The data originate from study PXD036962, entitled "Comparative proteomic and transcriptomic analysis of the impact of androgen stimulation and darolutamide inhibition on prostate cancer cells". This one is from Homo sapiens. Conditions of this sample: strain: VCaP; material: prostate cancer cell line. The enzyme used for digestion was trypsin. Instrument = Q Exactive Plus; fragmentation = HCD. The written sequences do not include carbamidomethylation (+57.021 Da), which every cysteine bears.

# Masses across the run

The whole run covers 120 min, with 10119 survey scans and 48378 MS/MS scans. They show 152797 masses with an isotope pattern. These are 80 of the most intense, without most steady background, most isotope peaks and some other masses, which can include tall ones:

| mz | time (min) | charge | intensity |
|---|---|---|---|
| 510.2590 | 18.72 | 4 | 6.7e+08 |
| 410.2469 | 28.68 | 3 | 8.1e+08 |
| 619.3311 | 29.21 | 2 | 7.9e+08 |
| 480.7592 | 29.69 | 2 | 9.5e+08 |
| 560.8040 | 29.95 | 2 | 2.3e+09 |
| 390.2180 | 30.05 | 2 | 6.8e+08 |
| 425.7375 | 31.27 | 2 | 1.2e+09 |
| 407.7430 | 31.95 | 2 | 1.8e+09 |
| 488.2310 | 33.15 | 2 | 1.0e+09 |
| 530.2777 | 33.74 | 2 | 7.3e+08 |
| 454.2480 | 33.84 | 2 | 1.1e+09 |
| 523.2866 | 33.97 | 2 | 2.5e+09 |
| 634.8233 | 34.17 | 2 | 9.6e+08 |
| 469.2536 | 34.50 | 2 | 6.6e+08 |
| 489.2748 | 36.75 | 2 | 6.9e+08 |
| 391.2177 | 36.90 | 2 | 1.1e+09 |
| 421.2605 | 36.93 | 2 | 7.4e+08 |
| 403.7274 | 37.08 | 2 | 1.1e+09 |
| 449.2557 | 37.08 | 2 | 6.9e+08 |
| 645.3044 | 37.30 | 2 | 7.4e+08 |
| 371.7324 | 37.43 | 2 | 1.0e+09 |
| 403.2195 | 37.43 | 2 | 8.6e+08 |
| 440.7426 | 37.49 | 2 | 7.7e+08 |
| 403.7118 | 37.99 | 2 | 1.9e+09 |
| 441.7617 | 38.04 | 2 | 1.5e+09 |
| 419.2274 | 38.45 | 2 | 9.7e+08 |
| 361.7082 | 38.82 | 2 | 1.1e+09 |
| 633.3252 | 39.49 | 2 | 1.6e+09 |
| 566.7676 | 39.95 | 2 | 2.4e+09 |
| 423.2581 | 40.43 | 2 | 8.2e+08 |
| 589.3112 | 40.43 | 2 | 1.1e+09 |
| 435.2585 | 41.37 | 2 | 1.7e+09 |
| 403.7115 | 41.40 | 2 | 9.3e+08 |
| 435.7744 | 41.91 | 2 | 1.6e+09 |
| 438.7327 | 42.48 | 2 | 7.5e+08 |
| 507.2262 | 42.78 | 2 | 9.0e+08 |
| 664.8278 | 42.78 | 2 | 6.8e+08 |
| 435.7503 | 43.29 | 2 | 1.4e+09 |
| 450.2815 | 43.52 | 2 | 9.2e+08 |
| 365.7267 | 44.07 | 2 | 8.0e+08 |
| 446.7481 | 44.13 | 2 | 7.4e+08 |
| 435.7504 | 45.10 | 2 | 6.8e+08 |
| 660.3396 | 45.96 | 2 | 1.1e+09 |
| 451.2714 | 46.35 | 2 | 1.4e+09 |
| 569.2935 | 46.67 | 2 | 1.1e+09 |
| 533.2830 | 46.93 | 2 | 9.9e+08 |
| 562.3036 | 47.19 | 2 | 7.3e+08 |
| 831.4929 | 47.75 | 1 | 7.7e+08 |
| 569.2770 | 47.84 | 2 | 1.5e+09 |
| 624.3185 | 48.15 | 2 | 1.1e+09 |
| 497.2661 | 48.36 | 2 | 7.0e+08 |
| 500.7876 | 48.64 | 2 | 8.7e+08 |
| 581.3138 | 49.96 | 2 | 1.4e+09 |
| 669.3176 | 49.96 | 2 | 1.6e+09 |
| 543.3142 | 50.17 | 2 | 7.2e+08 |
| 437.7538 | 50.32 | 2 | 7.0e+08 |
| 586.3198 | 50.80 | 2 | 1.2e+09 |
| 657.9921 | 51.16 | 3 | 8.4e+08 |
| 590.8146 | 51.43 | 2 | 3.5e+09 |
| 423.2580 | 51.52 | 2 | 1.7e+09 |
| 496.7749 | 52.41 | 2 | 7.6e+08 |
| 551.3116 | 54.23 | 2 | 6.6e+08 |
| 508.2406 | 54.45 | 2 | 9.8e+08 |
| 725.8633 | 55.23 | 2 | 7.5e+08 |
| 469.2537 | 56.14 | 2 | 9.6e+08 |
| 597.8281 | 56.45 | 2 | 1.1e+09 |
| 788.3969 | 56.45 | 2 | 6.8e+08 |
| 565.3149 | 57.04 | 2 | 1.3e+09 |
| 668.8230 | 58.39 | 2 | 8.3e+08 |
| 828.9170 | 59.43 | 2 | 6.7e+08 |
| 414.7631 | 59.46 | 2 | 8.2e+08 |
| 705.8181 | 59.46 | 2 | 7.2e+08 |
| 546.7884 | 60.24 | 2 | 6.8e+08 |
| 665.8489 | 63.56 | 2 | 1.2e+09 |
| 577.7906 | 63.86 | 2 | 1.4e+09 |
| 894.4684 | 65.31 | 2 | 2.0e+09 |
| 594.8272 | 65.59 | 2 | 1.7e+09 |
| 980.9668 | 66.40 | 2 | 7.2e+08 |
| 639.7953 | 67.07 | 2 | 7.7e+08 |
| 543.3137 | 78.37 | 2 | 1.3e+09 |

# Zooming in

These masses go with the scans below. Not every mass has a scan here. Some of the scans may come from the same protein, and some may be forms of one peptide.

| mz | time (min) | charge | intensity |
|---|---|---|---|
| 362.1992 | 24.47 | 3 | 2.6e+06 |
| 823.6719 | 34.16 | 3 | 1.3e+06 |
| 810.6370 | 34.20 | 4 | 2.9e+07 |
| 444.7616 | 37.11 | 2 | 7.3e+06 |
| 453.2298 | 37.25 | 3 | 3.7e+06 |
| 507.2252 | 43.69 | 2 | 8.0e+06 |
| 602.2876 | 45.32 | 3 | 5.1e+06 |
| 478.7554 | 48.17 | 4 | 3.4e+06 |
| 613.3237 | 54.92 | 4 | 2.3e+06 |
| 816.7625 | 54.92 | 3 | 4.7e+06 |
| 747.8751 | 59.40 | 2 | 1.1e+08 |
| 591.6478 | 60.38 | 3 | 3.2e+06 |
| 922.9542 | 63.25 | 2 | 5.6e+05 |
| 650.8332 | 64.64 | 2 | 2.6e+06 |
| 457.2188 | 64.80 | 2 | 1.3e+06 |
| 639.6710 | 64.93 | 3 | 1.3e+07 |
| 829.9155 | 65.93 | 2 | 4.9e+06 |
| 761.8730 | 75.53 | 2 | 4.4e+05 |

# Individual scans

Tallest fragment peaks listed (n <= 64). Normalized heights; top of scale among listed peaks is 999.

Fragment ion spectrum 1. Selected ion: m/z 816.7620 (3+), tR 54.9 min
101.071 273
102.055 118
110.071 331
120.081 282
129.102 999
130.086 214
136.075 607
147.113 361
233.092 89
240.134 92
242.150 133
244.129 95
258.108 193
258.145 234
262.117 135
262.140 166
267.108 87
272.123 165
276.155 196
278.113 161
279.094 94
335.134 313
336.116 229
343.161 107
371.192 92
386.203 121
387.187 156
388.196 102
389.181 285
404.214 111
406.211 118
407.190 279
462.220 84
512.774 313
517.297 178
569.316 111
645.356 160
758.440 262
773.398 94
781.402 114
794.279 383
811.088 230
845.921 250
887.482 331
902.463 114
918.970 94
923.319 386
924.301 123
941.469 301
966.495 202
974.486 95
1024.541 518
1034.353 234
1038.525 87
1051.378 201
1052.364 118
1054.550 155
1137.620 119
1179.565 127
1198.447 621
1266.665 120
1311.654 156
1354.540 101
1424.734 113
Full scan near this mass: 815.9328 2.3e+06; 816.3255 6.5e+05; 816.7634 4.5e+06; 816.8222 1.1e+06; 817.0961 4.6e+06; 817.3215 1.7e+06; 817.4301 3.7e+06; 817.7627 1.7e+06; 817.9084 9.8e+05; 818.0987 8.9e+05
Ion assignments: 101.071 [imm(Q)] | 102.055 [imm(E)] | 110.071 [imm(H)] | 129.102 [y1-18] | 130.086 [y1-17] | 147.113 [y1] | 242.150 [internal LQ] | 258.108 [internal QE] | 258.145 [y2-18] | 267.108 [internal HE] | 276.155 [y2] | 371.192 [internal ELQ] | 386.203 [y3-18] | 387.187 [y3-17] | 404.214 [y3] | 512.774 [y8(2+)] | 517.297 [y4] | 569.316 [y9(2+)] | 645.356 [y5] | 758.440 [y6] | 781.402 [b13(2+)] | 811.088 [precursor-17(3+)] | 845.921 [b14(2+)] | 887.482 [y7] | 902.463 [b15(2+)] | 918.970 [y15(2+)] | 941.469 [b8] | 966.495 [b16(2+)] | 974.486 [y16-17(2+)] | 1024.541 [y8] | 1054.550 [b9] | 1137.620 [y9] | 1266.665 [y10] | 1311.654 [b11] | 1424.734 [b12]
What it could be:
1. KLNQQAEELQEIHEIQLQEK (prob. 0.99)

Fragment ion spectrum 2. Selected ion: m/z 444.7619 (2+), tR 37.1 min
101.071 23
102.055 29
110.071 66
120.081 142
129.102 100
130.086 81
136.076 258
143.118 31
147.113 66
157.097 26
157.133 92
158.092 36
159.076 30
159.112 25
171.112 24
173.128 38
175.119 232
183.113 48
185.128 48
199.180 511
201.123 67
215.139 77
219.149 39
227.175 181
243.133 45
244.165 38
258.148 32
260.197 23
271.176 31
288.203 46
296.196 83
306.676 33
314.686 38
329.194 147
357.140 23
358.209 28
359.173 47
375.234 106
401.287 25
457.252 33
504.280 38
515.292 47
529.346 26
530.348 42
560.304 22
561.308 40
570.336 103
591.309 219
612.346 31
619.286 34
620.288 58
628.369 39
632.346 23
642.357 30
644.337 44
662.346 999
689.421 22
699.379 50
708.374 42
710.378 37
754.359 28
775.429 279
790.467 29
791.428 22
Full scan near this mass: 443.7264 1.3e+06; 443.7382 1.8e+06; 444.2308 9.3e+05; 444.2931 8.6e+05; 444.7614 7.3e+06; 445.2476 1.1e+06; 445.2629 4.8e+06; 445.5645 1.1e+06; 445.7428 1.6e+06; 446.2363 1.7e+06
Ion assignments: 102.055 [imm(E)] | 157.133 [internal LA-28] | 158.092 [y1-17] | 159.076 [internal AS] | 173.128 [internal SI-28] | 175.119 [y1] | 183.113 [internal SI-18] | 185.128 [internal LA] | 199.180 [a2] | 201.123 [internal SI] | 227.175 [b2] | 271.176 [y2-17] | 288.203 [y2] | 358.209 [y3-17] | 375.234 [y3] | 504.280 [y4] | 591.309 [y5] | 644.337 [y6-18] | 662.346 [y6] | 775.429 [y7]
What it could be:
1. ILASESIR (prob. 0.99)

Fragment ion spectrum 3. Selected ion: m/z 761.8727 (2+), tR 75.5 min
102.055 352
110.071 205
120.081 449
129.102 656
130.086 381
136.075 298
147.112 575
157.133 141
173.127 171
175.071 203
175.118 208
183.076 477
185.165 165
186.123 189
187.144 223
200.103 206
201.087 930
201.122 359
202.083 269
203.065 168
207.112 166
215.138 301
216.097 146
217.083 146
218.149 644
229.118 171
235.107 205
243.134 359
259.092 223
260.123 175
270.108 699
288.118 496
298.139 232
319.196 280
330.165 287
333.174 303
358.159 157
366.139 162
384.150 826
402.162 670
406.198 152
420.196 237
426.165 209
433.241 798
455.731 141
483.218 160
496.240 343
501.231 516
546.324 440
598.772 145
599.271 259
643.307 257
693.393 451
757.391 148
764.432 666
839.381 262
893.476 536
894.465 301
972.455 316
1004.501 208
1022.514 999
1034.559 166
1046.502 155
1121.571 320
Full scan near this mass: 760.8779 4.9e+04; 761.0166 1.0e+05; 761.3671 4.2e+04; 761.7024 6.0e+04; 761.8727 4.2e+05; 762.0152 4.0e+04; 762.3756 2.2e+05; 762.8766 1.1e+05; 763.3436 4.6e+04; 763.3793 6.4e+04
Ion assignments: 102.055 [a1] | 120.081 [imm(F)] | 129.102 [y1-18] | 130.086 [y1-17] | 147.112 [y1] | 183.076 [b2-18] | 201.087 [b2] | 201.122 [y2-17] | 202.083 [internal SN] | 216.097 [internal NT] | 218.149 [y2] | 229.118 [internal VE] | 259.092 [internal EE] | 260.123 [a3] | 270.108 [b3-18] | 288.118 [b3] | 319.196 [y3] | 358.159 [internal VEE] | 384.150 [b4-18] | 402.162 [b4] | 433.241 [y4] | 483.218 [b5-18] | 501.231 [b5] | 546.324 [y5] | 693.393 [y6] | 764.432 [y7] | 893.476 [y8] | 1004.501 [y9-18] | 1022.514 [y9] | 1121.571 [y10]
What it could be:
1. (fo)-TASNVEEAFINTAK (prob. 0.90)

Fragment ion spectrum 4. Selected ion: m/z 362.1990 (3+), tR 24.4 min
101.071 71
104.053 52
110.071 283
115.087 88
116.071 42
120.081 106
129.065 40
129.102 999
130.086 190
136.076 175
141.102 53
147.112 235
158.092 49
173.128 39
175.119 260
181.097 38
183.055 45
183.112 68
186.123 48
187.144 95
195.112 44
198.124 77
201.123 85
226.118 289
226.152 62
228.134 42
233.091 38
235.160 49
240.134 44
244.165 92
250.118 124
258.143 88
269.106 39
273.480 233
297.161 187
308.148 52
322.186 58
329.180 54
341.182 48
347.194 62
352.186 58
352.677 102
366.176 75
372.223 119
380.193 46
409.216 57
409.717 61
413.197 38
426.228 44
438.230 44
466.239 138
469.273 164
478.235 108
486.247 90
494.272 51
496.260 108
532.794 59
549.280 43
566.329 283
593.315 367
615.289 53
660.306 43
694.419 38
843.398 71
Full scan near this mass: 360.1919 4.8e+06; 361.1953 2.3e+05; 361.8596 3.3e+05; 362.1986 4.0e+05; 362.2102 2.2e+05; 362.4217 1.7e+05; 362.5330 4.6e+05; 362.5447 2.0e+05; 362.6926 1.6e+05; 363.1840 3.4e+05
Ion assignments: 104.053 [imm(M)] | 110.071 [imm(H)] | 129.102 [y1-18] | 130.086 [y1-17] | 147.112 [y1] | 258.143 [y2-18] | 308.148 [y5(2+)] | 329.180 [y3-18] | 347.194 [y3] | 413.197 [y7-18(2+)] | 478.235 [y4] | 486.247 [y8(2+)] | 615.289 [y5] | 843.398 [y7]
What it could be:
1. IKDLHMAEK (prob. 0.99)

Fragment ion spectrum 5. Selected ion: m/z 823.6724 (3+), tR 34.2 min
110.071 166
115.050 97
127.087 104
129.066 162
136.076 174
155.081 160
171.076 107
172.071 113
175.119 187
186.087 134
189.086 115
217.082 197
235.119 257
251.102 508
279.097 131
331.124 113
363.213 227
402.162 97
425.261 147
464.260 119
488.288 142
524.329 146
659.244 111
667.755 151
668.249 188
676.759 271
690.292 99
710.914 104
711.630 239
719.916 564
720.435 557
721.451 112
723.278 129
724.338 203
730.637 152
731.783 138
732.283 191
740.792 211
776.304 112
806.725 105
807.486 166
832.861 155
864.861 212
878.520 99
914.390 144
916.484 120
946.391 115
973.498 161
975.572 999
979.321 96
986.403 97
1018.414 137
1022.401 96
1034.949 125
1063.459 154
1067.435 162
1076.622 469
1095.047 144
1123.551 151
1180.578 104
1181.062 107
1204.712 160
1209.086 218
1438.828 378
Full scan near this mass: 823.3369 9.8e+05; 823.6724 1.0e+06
Ion assignments: 110.071 [imm(H)] | 136.076 [imm(Y)] | 175.119 [y1] | 251.102 [a2] | 279.097 [b2] | 711.630 [y20(3+)] | 724.338 [y7] | 730.637 [y21(3+)] | 832.861 [y16-64(2+)] | 864.861 [y16(2+)] | 914.390 [y17-64(2+)] | 946.391 [y17(2+)] | 1018.414 [y19(2+)]
What it could be:
1. DYGPGSYGGM(ox)DRDYGHGSYGGQR isolated at M+1 (prob. 0.90)

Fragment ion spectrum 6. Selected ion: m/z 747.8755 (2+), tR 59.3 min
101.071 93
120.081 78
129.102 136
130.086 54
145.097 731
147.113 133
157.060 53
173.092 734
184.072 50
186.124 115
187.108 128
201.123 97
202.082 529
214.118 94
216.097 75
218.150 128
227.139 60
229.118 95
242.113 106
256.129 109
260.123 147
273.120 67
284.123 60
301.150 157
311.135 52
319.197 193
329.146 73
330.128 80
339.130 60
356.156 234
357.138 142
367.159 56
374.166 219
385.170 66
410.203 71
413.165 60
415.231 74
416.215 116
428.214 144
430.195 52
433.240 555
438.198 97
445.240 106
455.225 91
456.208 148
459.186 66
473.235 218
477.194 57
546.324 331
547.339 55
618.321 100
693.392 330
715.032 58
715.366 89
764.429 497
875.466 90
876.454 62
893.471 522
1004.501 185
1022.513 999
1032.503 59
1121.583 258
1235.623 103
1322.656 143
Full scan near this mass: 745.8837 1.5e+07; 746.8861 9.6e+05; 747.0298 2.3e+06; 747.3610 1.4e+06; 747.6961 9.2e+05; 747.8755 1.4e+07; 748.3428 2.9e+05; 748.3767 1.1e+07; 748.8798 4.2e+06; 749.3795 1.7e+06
Against scan 3, this peptide measures about 27.99 Da lighter. The peaks in common include that scan's y3, y4, y5, y6, y7, y8, y9 and y10. Moved by the same mass: scan 3's b2 to 173.092, b3 to 260.123, b4 to 374.166, b5 to 473.235.
Ion assignments: 120.081 [imm(F)] | 129.102 [y1-18] | 130.086 [y1-17] | 145.097 [a2] | 147.113 [y1] | 173.092 [b2] | 184.072 [internal SN-18] | 186.124 [internal NV-28] | 201.123 [y2-17] | 202.082 [internal SN] | 214.118 [internal NV] | 216.097 [internal NT] | 218.150 [y2] | 229.118 [internal VE] | 242.113 [b3-18] | 260.123 [b3] | 273.120 [internal ASN] | 301.150 [internal SNV] | 319.197 [y3] | 330.128 [internal EEA] | 356.156 [b4-18] | 357.138 [b4-17] | 374.166 [b4] | 415.231 [y4-18] | 416.215 [y4-17] | 430.195 [internal SNVE] | 433.240 [y4] | 445.240 [a5] | 455.225 [b5-18] | 456.208 [b5-17] | 473.235 [b5] | 477.194 [internal EEAF] | 546.324 [y5] | 618.321 [y11(2+)] | 693.392 [y6] | 764.429 [y7] | 875.466 [y8-18] | 893.471 [y8] | 1004.501 [y9-18] | 1022.513 [y9] | 1121.583 [y10] | 1235.623 [y11] | 1322.656 [y12]
What it could be:
1. TASNVEEAFINTAK (prob. 0.99)

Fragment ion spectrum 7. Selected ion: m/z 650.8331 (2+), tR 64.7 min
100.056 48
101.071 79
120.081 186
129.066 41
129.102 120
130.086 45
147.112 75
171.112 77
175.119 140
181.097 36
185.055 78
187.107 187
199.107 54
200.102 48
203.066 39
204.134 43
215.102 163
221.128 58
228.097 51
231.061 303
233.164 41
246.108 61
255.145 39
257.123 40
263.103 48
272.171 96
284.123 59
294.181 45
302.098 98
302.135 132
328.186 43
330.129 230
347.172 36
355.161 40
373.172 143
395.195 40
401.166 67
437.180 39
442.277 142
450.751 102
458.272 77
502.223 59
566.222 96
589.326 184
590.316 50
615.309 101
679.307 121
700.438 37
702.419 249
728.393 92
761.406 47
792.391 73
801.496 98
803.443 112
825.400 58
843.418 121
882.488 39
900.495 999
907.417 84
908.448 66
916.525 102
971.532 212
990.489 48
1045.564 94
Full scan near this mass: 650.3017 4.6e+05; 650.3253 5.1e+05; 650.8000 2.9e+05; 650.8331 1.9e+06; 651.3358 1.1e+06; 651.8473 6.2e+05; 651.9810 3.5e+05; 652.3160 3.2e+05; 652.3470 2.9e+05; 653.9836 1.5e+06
Ion assignments: 175.119 [y1] | 203.066 [a2] | 231.061 [b2] | 255.145 [y2-17] | 272.171 [y2] | 302.135 [a3] | 330.129 [b3] | 373.172 [a4] | 401.166 [b4] | 450.751 [y8(2+)] | 458.272 [y4] | 803.443 [y7] | 882.488 [y8-18] | 900.495 [y8] | 971.532 [y9]
What it could be:
1. N(deam)DVAPTLMSVPR (prob. 0.98)

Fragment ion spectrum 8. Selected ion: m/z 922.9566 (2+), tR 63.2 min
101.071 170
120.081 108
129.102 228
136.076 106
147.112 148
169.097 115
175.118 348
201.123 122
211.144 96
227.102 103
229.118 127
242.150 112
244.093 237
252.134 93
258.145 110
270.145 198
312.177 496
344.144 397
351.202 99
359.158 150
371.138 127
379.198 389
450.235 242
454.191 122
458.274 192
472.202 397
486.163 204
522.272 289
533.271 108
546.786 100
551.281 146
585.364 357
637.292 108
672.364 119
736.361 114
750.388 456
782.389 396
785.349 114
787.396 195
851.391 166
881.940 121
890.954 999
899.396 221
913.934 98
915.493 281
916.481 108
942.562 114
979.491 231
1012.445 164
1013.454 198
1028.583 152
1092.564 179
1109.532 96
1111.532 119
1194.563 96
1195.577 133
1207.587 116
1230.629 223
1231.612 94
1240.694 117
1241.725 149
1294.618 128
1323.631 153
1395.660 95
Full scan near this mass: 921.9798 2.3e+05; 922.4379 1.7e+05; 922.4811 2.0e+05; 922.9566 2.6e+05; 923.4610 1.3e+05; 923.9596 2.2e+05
Ion assignments: 101.071 [imm(Q)] | 175.118 [y1] | 252.134 [internal PAT-18] | 270.145 [internal PAT] | 351.202 [a4] | 379.198 [b4] | 450.235 [b5] | 472.202 [internal PATSD] | 522.272 [y4] | 533.271 [b6-18] | 546.786 [y9(2+)] | 551.281 [b6] | 637.292 [y5] | 672.364 [y6-64] | 736.361 [y6] | 750.388 [y14-64(2+)] | 782.389 [y14(2+)] | 851.391 [y7] | 890.954 [precursor-64(2+)] | 913.934 [precursor-18(2+)] | 979.491 [y8] | 1092.564 [y9] | 1109.532 [b11] | 1207.587 [y10] | 1230.629 [y11-64] | 1294.618 [y11] | 1323.631 [b13] | 1395.660 [y12]
What it could be:
1. (pyro)-QGLPATSDIKDVDSLM(ox)R (prob. 0.99)

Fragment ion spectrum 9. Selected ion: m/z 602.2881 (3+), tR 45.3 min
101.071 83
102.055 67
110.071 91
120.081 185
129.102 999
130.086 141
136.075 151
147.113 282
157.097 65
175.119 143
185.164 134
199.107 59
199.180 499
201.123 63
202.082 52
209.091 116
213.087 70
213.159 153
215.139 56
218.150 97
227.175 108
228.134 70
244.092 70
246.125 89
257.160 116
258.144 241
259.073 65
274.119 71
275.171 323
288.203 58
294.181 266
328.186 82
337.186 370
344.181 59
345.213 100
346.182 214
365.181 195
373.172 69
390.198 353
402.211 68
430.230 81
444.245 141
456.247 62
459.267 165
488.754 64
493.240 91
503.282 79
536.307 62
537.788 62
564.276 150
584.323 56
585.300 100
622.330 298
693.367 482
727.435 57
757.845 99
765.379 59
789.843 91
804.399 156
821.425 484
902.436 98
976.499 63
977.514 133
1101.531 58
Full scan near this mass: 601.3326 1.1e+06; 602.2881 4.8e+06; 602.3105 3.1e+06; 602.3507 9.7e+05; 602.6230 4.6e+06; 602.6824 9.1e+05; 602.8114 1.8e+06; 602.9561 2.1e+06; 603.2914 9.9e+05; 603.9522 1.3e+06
Ion assignments: 101.071 [imm(Q)] | 102.055 [imm(E)] | 110.071 [imm(H)] | 120.081 [imm(F)] | 129.102 [y1-18] | 130.086 [y1-17] | 147.113 [y1] | 199.180 [a2] | 227.175 [b2] | 294.181 [y2] | 536.307 [y4] | 757.845 [y13-64(2+)] | 765.379 [y6] | 789.843 [y13(2+)] | 902.436 [y7] | 1101.531 [y9]
What it could be:
1. LLSNM(ox)EAQHNDLEFK (prob. 0.99)

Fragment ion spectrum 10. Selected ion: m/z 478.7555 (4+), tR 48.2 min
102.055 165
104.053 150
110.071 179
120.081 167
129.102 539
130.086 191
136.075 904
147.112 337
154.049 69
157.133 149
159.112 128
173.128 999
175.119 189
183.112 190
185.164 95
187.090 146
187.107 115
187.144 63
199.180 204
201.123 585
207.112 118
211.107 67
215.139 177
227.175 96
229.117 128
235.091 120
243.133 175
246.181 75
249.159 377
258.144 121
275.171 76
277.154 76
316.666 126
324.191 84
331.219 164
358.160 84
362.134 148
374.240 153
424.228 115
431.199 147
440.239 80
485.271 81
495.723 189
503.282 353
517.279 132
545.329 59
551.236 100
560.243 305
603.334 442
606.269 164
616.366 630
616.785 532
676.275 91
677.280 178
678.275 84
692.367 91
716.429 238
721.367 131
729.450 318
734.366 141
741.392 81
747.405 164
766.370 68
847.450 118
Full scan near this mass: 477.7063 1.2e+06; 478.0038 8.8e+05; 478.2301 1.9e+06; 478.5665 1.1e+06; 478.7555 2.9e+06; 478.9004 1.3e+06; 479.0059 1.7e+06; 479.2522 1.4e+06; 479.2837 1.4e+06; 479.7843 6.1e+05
Ion assignments: 102.055 [imm(E)] | 110.071 [imm(H)] | 129.102 [y1-18] | 130.086 [y1-17] | 147.112 [y1] | 424.228 [y7(2+)] | 517.279 [y9(2+)] | 606.269 [y5] | 734.366 [y6] | 766.370 [b6] | 847.450 [y7]
What it could be:
1. HKLEEELSVLKDQTDK (prob. 0.90)

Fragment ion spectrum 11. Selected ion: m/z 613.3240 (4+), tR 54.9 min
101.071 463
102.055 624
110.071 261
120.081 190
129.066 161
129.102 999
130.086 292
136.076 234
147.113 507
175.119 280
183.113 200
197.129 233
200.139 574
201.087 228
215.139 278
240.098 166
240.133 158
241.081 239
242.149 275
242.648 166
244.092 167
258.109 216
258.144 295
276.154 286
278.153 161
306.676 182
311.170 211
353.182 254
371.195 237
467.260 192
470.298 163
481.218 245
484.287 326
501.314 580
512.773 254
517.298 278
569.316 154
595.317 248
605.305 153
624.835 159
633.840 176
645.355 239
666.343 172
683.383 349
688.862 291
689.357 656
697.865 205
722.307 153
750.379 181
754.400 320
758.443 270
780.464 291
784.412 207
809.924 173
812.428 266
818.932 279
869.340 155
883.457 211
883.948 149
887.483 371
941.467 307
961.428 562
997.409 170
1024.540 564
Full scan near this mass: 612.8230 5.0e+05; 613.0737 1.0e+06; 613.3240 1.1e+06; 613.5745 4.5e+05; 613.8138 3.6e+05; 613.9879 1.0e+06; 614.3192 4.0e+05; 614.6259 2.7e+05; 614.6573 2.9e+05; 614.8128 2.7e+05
Ion assignments: 101.071 [imm(Q)] | 102.055 [imm(E)] | 110.071 [imm(H)] | 129.102 [y1-18] | 130.086 [y1-17] | 147.113 [y1] | 201.087 [internal AE] | 240.098 [internal QE-18] | 242.149 [internal LQ] | 242.648 [b4(2+)] | 258.109 [internal QE] | 258.144 [y2-18] | 276.154 [y2] | 306.676 [b5(2+)] | 353.182 [internal ELQ-18] | 371.195 [internal ELQ] | 467.260 [b4-17] | 484.287 [b4] | 512.773 [y8(2+)] | 517.298 [y4] | 569.316 [y9(2+)] | 595.317 [b5-17] | 624.835 [y10-18(2+)] | 633.840 [y10(2+)] | 645.355 [y5] | 683.383 [b6] | 688.862 [y11-18(2+)] | 689.357 [y11-17(2+)] | 697.865 [y11(2+)] | 754.400 [y12(2+)] | 758.443 [y6] | 809.924 [y13-18(2+)] | 812.428 [b7] | 818.932 [y13(2+)] | 883.457 [y14(2+)] | 887.483 [y7] | 941.467 [b8] | 1024.540 [y8]
What it could be:
1. KLNQQAEELQEIHEIQLQEK isolated at M+2 (prob. 0.99)

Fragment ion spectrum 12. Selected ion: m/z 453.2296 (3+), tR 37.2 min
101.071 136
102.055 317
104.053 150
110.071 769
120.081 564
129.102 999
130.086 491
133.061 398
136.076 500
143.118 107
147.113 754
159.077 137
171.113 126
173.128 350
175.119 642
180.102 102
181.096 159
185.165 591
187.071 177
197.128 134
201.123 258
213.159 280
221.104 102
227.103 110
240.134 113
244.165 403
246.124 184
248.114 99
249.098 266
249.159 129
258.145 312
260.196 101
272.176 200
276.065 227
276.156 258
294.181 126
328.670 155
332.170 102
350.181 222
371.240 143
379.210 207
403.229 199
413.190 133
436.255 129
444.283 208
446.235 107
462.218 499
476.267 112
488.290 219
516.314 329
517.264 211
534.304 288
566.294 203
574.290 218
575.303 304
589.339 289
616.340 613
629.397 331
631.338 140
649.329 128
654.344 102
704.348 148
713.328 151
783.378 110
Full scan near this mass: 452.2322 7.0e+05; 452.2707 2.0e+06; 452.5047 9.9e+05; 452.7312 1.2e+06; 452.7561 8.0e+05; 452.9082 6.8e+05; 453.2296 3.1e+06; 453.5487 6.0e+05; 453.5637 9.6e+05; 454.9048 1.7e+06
Ion assignments: 101.071 [imm(Q)] | 102.055 [imm(E)] | 110.071 [imm(H)] | 120.081 [imm(F)] | 129.102 [y1-18] | 130.086 [y1-17] | 147.113 [y1] | 258.145 [y2-18] | 276.156 [y2] | 379.210 [b3] | 462.218 [y4] | 575.303 [y5] | 704.348 [y6] | 783.378 [b6]
What it could be:
1. LQHFQELGEEK (prob. 0.99)

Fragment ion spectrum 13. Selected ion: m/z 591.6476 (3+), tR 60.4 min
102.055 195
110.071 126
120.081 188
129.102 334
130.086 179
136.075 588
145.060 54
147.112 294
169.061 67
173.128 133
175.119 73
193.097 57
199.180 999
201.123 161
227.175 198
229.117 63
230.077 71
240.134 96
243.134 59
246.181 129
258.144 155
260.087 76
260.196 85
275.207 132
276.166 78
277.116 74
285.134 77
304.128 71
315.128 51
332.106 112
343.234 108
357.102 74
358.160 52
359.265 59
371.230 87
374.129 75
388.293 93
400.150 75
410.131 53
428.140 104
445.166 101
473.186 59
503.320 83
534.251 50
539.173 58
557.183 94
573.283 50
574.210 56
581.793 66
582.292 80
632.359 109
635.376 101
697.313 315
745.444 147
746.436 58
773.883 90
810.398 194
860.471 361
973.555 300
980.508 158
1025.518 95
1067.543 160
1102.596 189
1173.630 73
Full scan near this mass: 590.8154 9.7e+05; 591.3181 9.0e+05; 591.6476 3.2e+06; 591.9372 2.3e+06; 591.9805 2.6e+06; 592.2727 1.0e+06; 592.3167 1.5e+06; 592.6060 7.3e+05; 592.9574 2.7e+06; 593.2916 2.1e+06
Ion assignments: 102.055 [imm(E)] | 129.102 [y1-18] | 130.086 [y1-17] | 147.112 [y1] | 199.180 [a2] | 227.175 [b2] | 240.134 [internal ISG-18] | 258.144 [internal ISG] | 260.087 [internal SGD] | 275.207 [y2] | 315.128 [internal NAE] | 343.234 [a4] | 358.160 [internal EID] | 371.230 [b4] | 374.129 [internal SGDN] | 388.293 [y3] | 473.186 [internal DLED] | 503.320 [y4] | 582.292 [b6-18] | 632.359 [y5] | 745.444 [y6] | 773.883 [y14(2+)] | 860.471 [y7] | 973.555 [y8] | 1102.596 [y9] | 1173.630 [y10]
What it could be:
1. LISGDNAEIDLEDLKK (prob. 0.99)

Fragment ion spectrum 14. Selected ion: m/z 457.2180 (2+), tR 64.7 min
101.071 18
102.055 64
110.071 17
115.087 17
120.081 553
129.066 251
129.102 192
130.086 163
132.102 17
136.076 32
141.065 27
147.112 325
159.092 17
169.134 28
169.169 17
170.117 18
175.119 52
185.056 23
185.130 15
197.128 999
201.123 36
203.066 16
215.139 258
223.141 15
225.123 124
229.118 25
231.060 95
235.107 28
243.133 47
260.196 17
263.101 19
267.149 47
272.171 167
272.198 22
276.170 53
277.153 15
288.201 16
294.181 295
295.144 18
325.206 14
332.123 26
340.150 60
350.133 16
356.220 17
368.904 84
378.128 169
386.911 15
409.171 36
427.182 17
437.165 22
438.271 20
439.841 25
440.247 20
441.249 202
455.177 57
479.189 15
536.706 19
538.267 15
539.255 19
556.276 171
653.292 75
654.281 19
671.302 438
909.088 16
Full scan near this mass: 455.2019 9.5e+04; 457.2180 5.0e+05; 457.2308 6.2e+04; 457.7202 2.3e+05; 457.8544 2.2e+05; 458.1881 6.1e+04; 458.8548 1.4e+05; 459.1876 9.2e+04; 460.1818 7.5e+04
Ion assignments: 102.055 [a1] | 120.081 [imm(F)] | 129.102 [y1-18] | 130.086 [y1-17] | 147.112 [y1] | 201.123 [internal ID-28] | 203.066 [internal DD-28] | 215.139 [a2] | 225.123 [b2-18] | 229.118 [internal ID] | 231.060 [internal DD] | 235.107 [internal DF-28] | 243.133 [b2] | 263.101 [internal DF] | 267.149 [internal FF-28] | 276.170 [y2-18] | 277.153 [y2-17] | 294.181 [y2] | 295.144 [internal FF] | 340.150 [b3-18] | 378.128 [internal DDF] | 441.249 [y3] | 455.177 [b4-18] | 538.267 [y4-18] | 556.276 [y4] | 653.292 [y5-18] | 654.281 [y5-17] | 671.302 [y5]
What it could be:
1. EIDDFFK (prob. 0.99)

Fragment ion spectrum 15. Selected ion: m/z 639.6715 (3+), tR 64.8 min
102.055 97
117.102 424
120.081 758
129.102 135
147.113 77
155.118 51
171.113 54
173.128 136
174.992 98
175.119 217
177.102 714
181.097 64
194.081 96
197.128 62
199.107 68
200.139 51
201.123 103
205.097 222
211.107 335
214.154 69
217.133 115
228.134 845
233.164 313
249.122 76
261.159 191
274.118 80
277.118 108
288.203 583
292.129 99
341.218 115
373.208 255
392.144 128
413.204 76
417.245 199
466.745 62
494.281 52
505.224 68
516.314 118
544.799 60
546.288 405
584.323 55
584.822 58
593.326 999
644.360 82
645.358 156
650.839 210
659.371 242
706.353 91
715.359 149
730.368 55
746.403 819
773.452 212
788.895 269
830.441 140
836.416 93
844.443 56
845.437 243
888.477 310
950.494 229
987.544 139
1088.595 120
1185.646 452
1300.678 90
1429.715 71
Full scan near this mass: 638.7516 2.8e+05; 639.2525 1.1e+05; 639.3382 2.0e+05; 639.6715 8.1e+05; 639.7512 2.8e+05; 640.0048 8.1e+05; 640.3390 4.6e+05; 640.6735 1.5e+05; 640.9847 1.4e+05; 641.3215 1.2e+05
Ion assignments: 102.055 [imm(E)] | 120.081 [imm(F)] | 171.113 [internal PT-28] | 173.128 [internal TV-28] | 175.119 [y1] | 181.097 [internal PT-18] | 199.107 [internal PT] | 200.139 [a2] | 201.123 [internal TV] | 211.107 [b2-17] | 228.134 [b2] | 233.164 [internal LF-28] | 249.122 [internal FE-28] | 261.159 [internal LF] | 277.118 [internal FE] | 288.203 [y2] | 341.218 [b3] | 392.144 [internal FED] | 413.204 [internal DPTV] | 417.245 [y3] | 494.281 [y8(2+)] | 516.314 [y4] | 544.799 [y9(2+)] | 584.323 [y10-18(2+)] | 584.822 [y10-18(2+) M+1] | 593.326 [y10(2+)] | 645.358 [y5] | 650.839 [y11(2+)] | 706.353 [y12-18(2+)] | 715.359 [y12(2+)] | 773.452 [y6] | 788.895 [y13(2+)] | 845.437 [y14(2+)] | 888.477 [y7] | 987.544 [y8] | 1088.595 [y9] | 1185.646 [y10] | 1300.678 [y11] | 1429.715 [y12]
What it could be:
1. VQLFEDPTVDKEVEIR (prob. 0.99)

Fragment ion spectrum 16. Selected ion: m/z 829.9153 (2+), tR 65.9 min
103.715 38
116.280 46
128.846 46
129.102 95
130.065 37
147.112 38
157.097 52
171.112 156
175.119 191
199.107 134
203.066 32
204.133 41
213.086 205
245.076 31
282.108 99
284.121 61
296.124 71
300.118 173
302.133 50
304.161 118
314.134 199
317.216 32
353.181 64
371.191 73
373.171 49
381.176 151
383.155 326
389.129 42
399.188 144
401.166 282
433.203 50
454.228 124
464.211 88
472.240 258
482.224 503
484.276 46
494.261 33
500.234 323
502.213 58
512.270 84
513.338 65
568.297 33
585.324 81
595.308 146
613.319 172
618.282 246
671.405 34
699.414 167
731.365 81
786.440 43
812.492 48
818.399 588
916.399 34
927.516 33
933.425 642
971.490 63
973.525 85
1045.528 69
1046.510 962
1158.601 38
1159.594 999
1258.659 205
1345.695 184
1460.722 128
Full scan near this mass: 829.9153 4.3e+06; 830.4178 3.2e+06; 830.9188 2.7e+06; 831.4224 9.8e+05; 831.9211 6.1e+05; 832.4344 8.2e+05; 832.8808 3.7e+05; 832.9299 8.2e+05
Ion assignments: 171.112 [a2] | 175.119 [y1] | 199.107 [b2] | 203.066 [internal DS] | 213.086 [internal PD] | 282.108 [internal PDS-18] | 284.121 [internal DSV-18] | 296.124 [b3-18] | 300.118 [internal PDS] | 302.133 [internal DSV] | 304.161 [y2] | 314.134 [b3] | 373.171 [a4] | 383.155 [b4-18] | 399.188 [internal PDSV] | 401.166 [b4] | 433.203 [y3] | 472.240 [a5] | 482.224 [b5-18] | 500.234 [b5] | 512.270 [internal PDSVI] | 585.324 [a6] | 595.308 [b6-18] | 613.319 [b6] | 618.282 [y5] | 731.365 [y6] | 818.399 [y7] | 916.399 [y8-17] | 933.425 [y8] | 1046.510 [y9] | 1159.594 [y10] | 1258.659 [y11] | 1345.695 [y12] | 1460.722 [y13]
What it could be:
1. TPDSVIIDSLGQEER (prob. 0.99)

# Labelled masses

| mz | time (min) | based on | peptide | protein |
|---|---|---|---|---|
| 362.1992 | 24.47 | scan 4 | IKDLHMAEK | GOLGA4 |
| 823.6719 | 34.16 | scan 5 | DYGPGSYGGM(ox)DRDYGHGSYGGQR isolated at M+1 | ZNF326 |
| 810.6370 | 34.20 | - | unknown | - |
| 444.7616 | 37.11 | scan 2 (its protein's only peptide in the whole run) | ILASESIR | ECD (rests on one peptide) |
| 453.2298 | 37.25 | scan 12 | LQHFQELGEEK | GOLGA4 |
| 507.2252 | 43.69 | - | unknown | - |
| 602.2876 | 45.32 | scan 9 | LLSNM(ox)EAQHNDLEFK | GOLGA4 |
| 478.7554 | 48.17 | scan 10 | HKLEEELSVLKDQTDK | GOLGA4 |
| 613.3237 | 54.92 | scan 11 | KLNQQAEELQEIHEIQLQEK isolated at M+2 | GOLGA4 |
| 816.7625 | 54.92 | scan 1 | KLNQQAEELQEIHEIQLQEK | GOLGA4 |
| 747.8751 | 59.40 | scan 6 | TASNVEEAFINTAK | RAB2A |
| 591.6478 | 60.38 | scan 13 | LISGDNAEIDLEDLKK | UBE3B |
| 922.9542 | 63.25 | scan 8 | (pyro)-QGLPATSDIKDVDSLM(ox)R | ATP8A1 |
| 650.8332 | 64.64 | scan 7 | N(deam)DVAPTLMSVPR | CDH1 |
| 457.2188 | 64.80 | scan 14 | EIDDFFK | UBE3B |
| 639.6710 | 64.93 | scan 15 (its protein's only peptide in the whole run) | VQLFEDPTVDKEVEIR | MNAT1 (rests on one peptide) |
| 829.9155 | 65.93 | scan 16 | TPDSVIIDSLGQEER | ATP8A1 |
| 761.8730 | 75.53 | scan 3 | (fo)-TASNVEEAFINTAK | RAB2A |

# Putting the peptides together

- Scans 1, 4, 9, 10, 11 and 12: 5 peptides of Golgin subfamily A member 4 (GOLGA4, Q13439). These scans cover residues 333-341, 701-716, 1050-1069, 1566-1576 and 1917-1931 of its 2230 residues.
- Scans 8 and 16: 2 peptides of Phospholipid-transporting ATPase IA (ATP8A1, Q9Y2Q0). These scans cover residues 198-214 and 526-540 of its 1164 residues.
- Scans 13 and 14: 2 peptides of Ubiquitin-protein ligase E3B (UBE3B, Q7Z3V4). These scans cover residues 56-62 and 923-938 of its 1068 residues.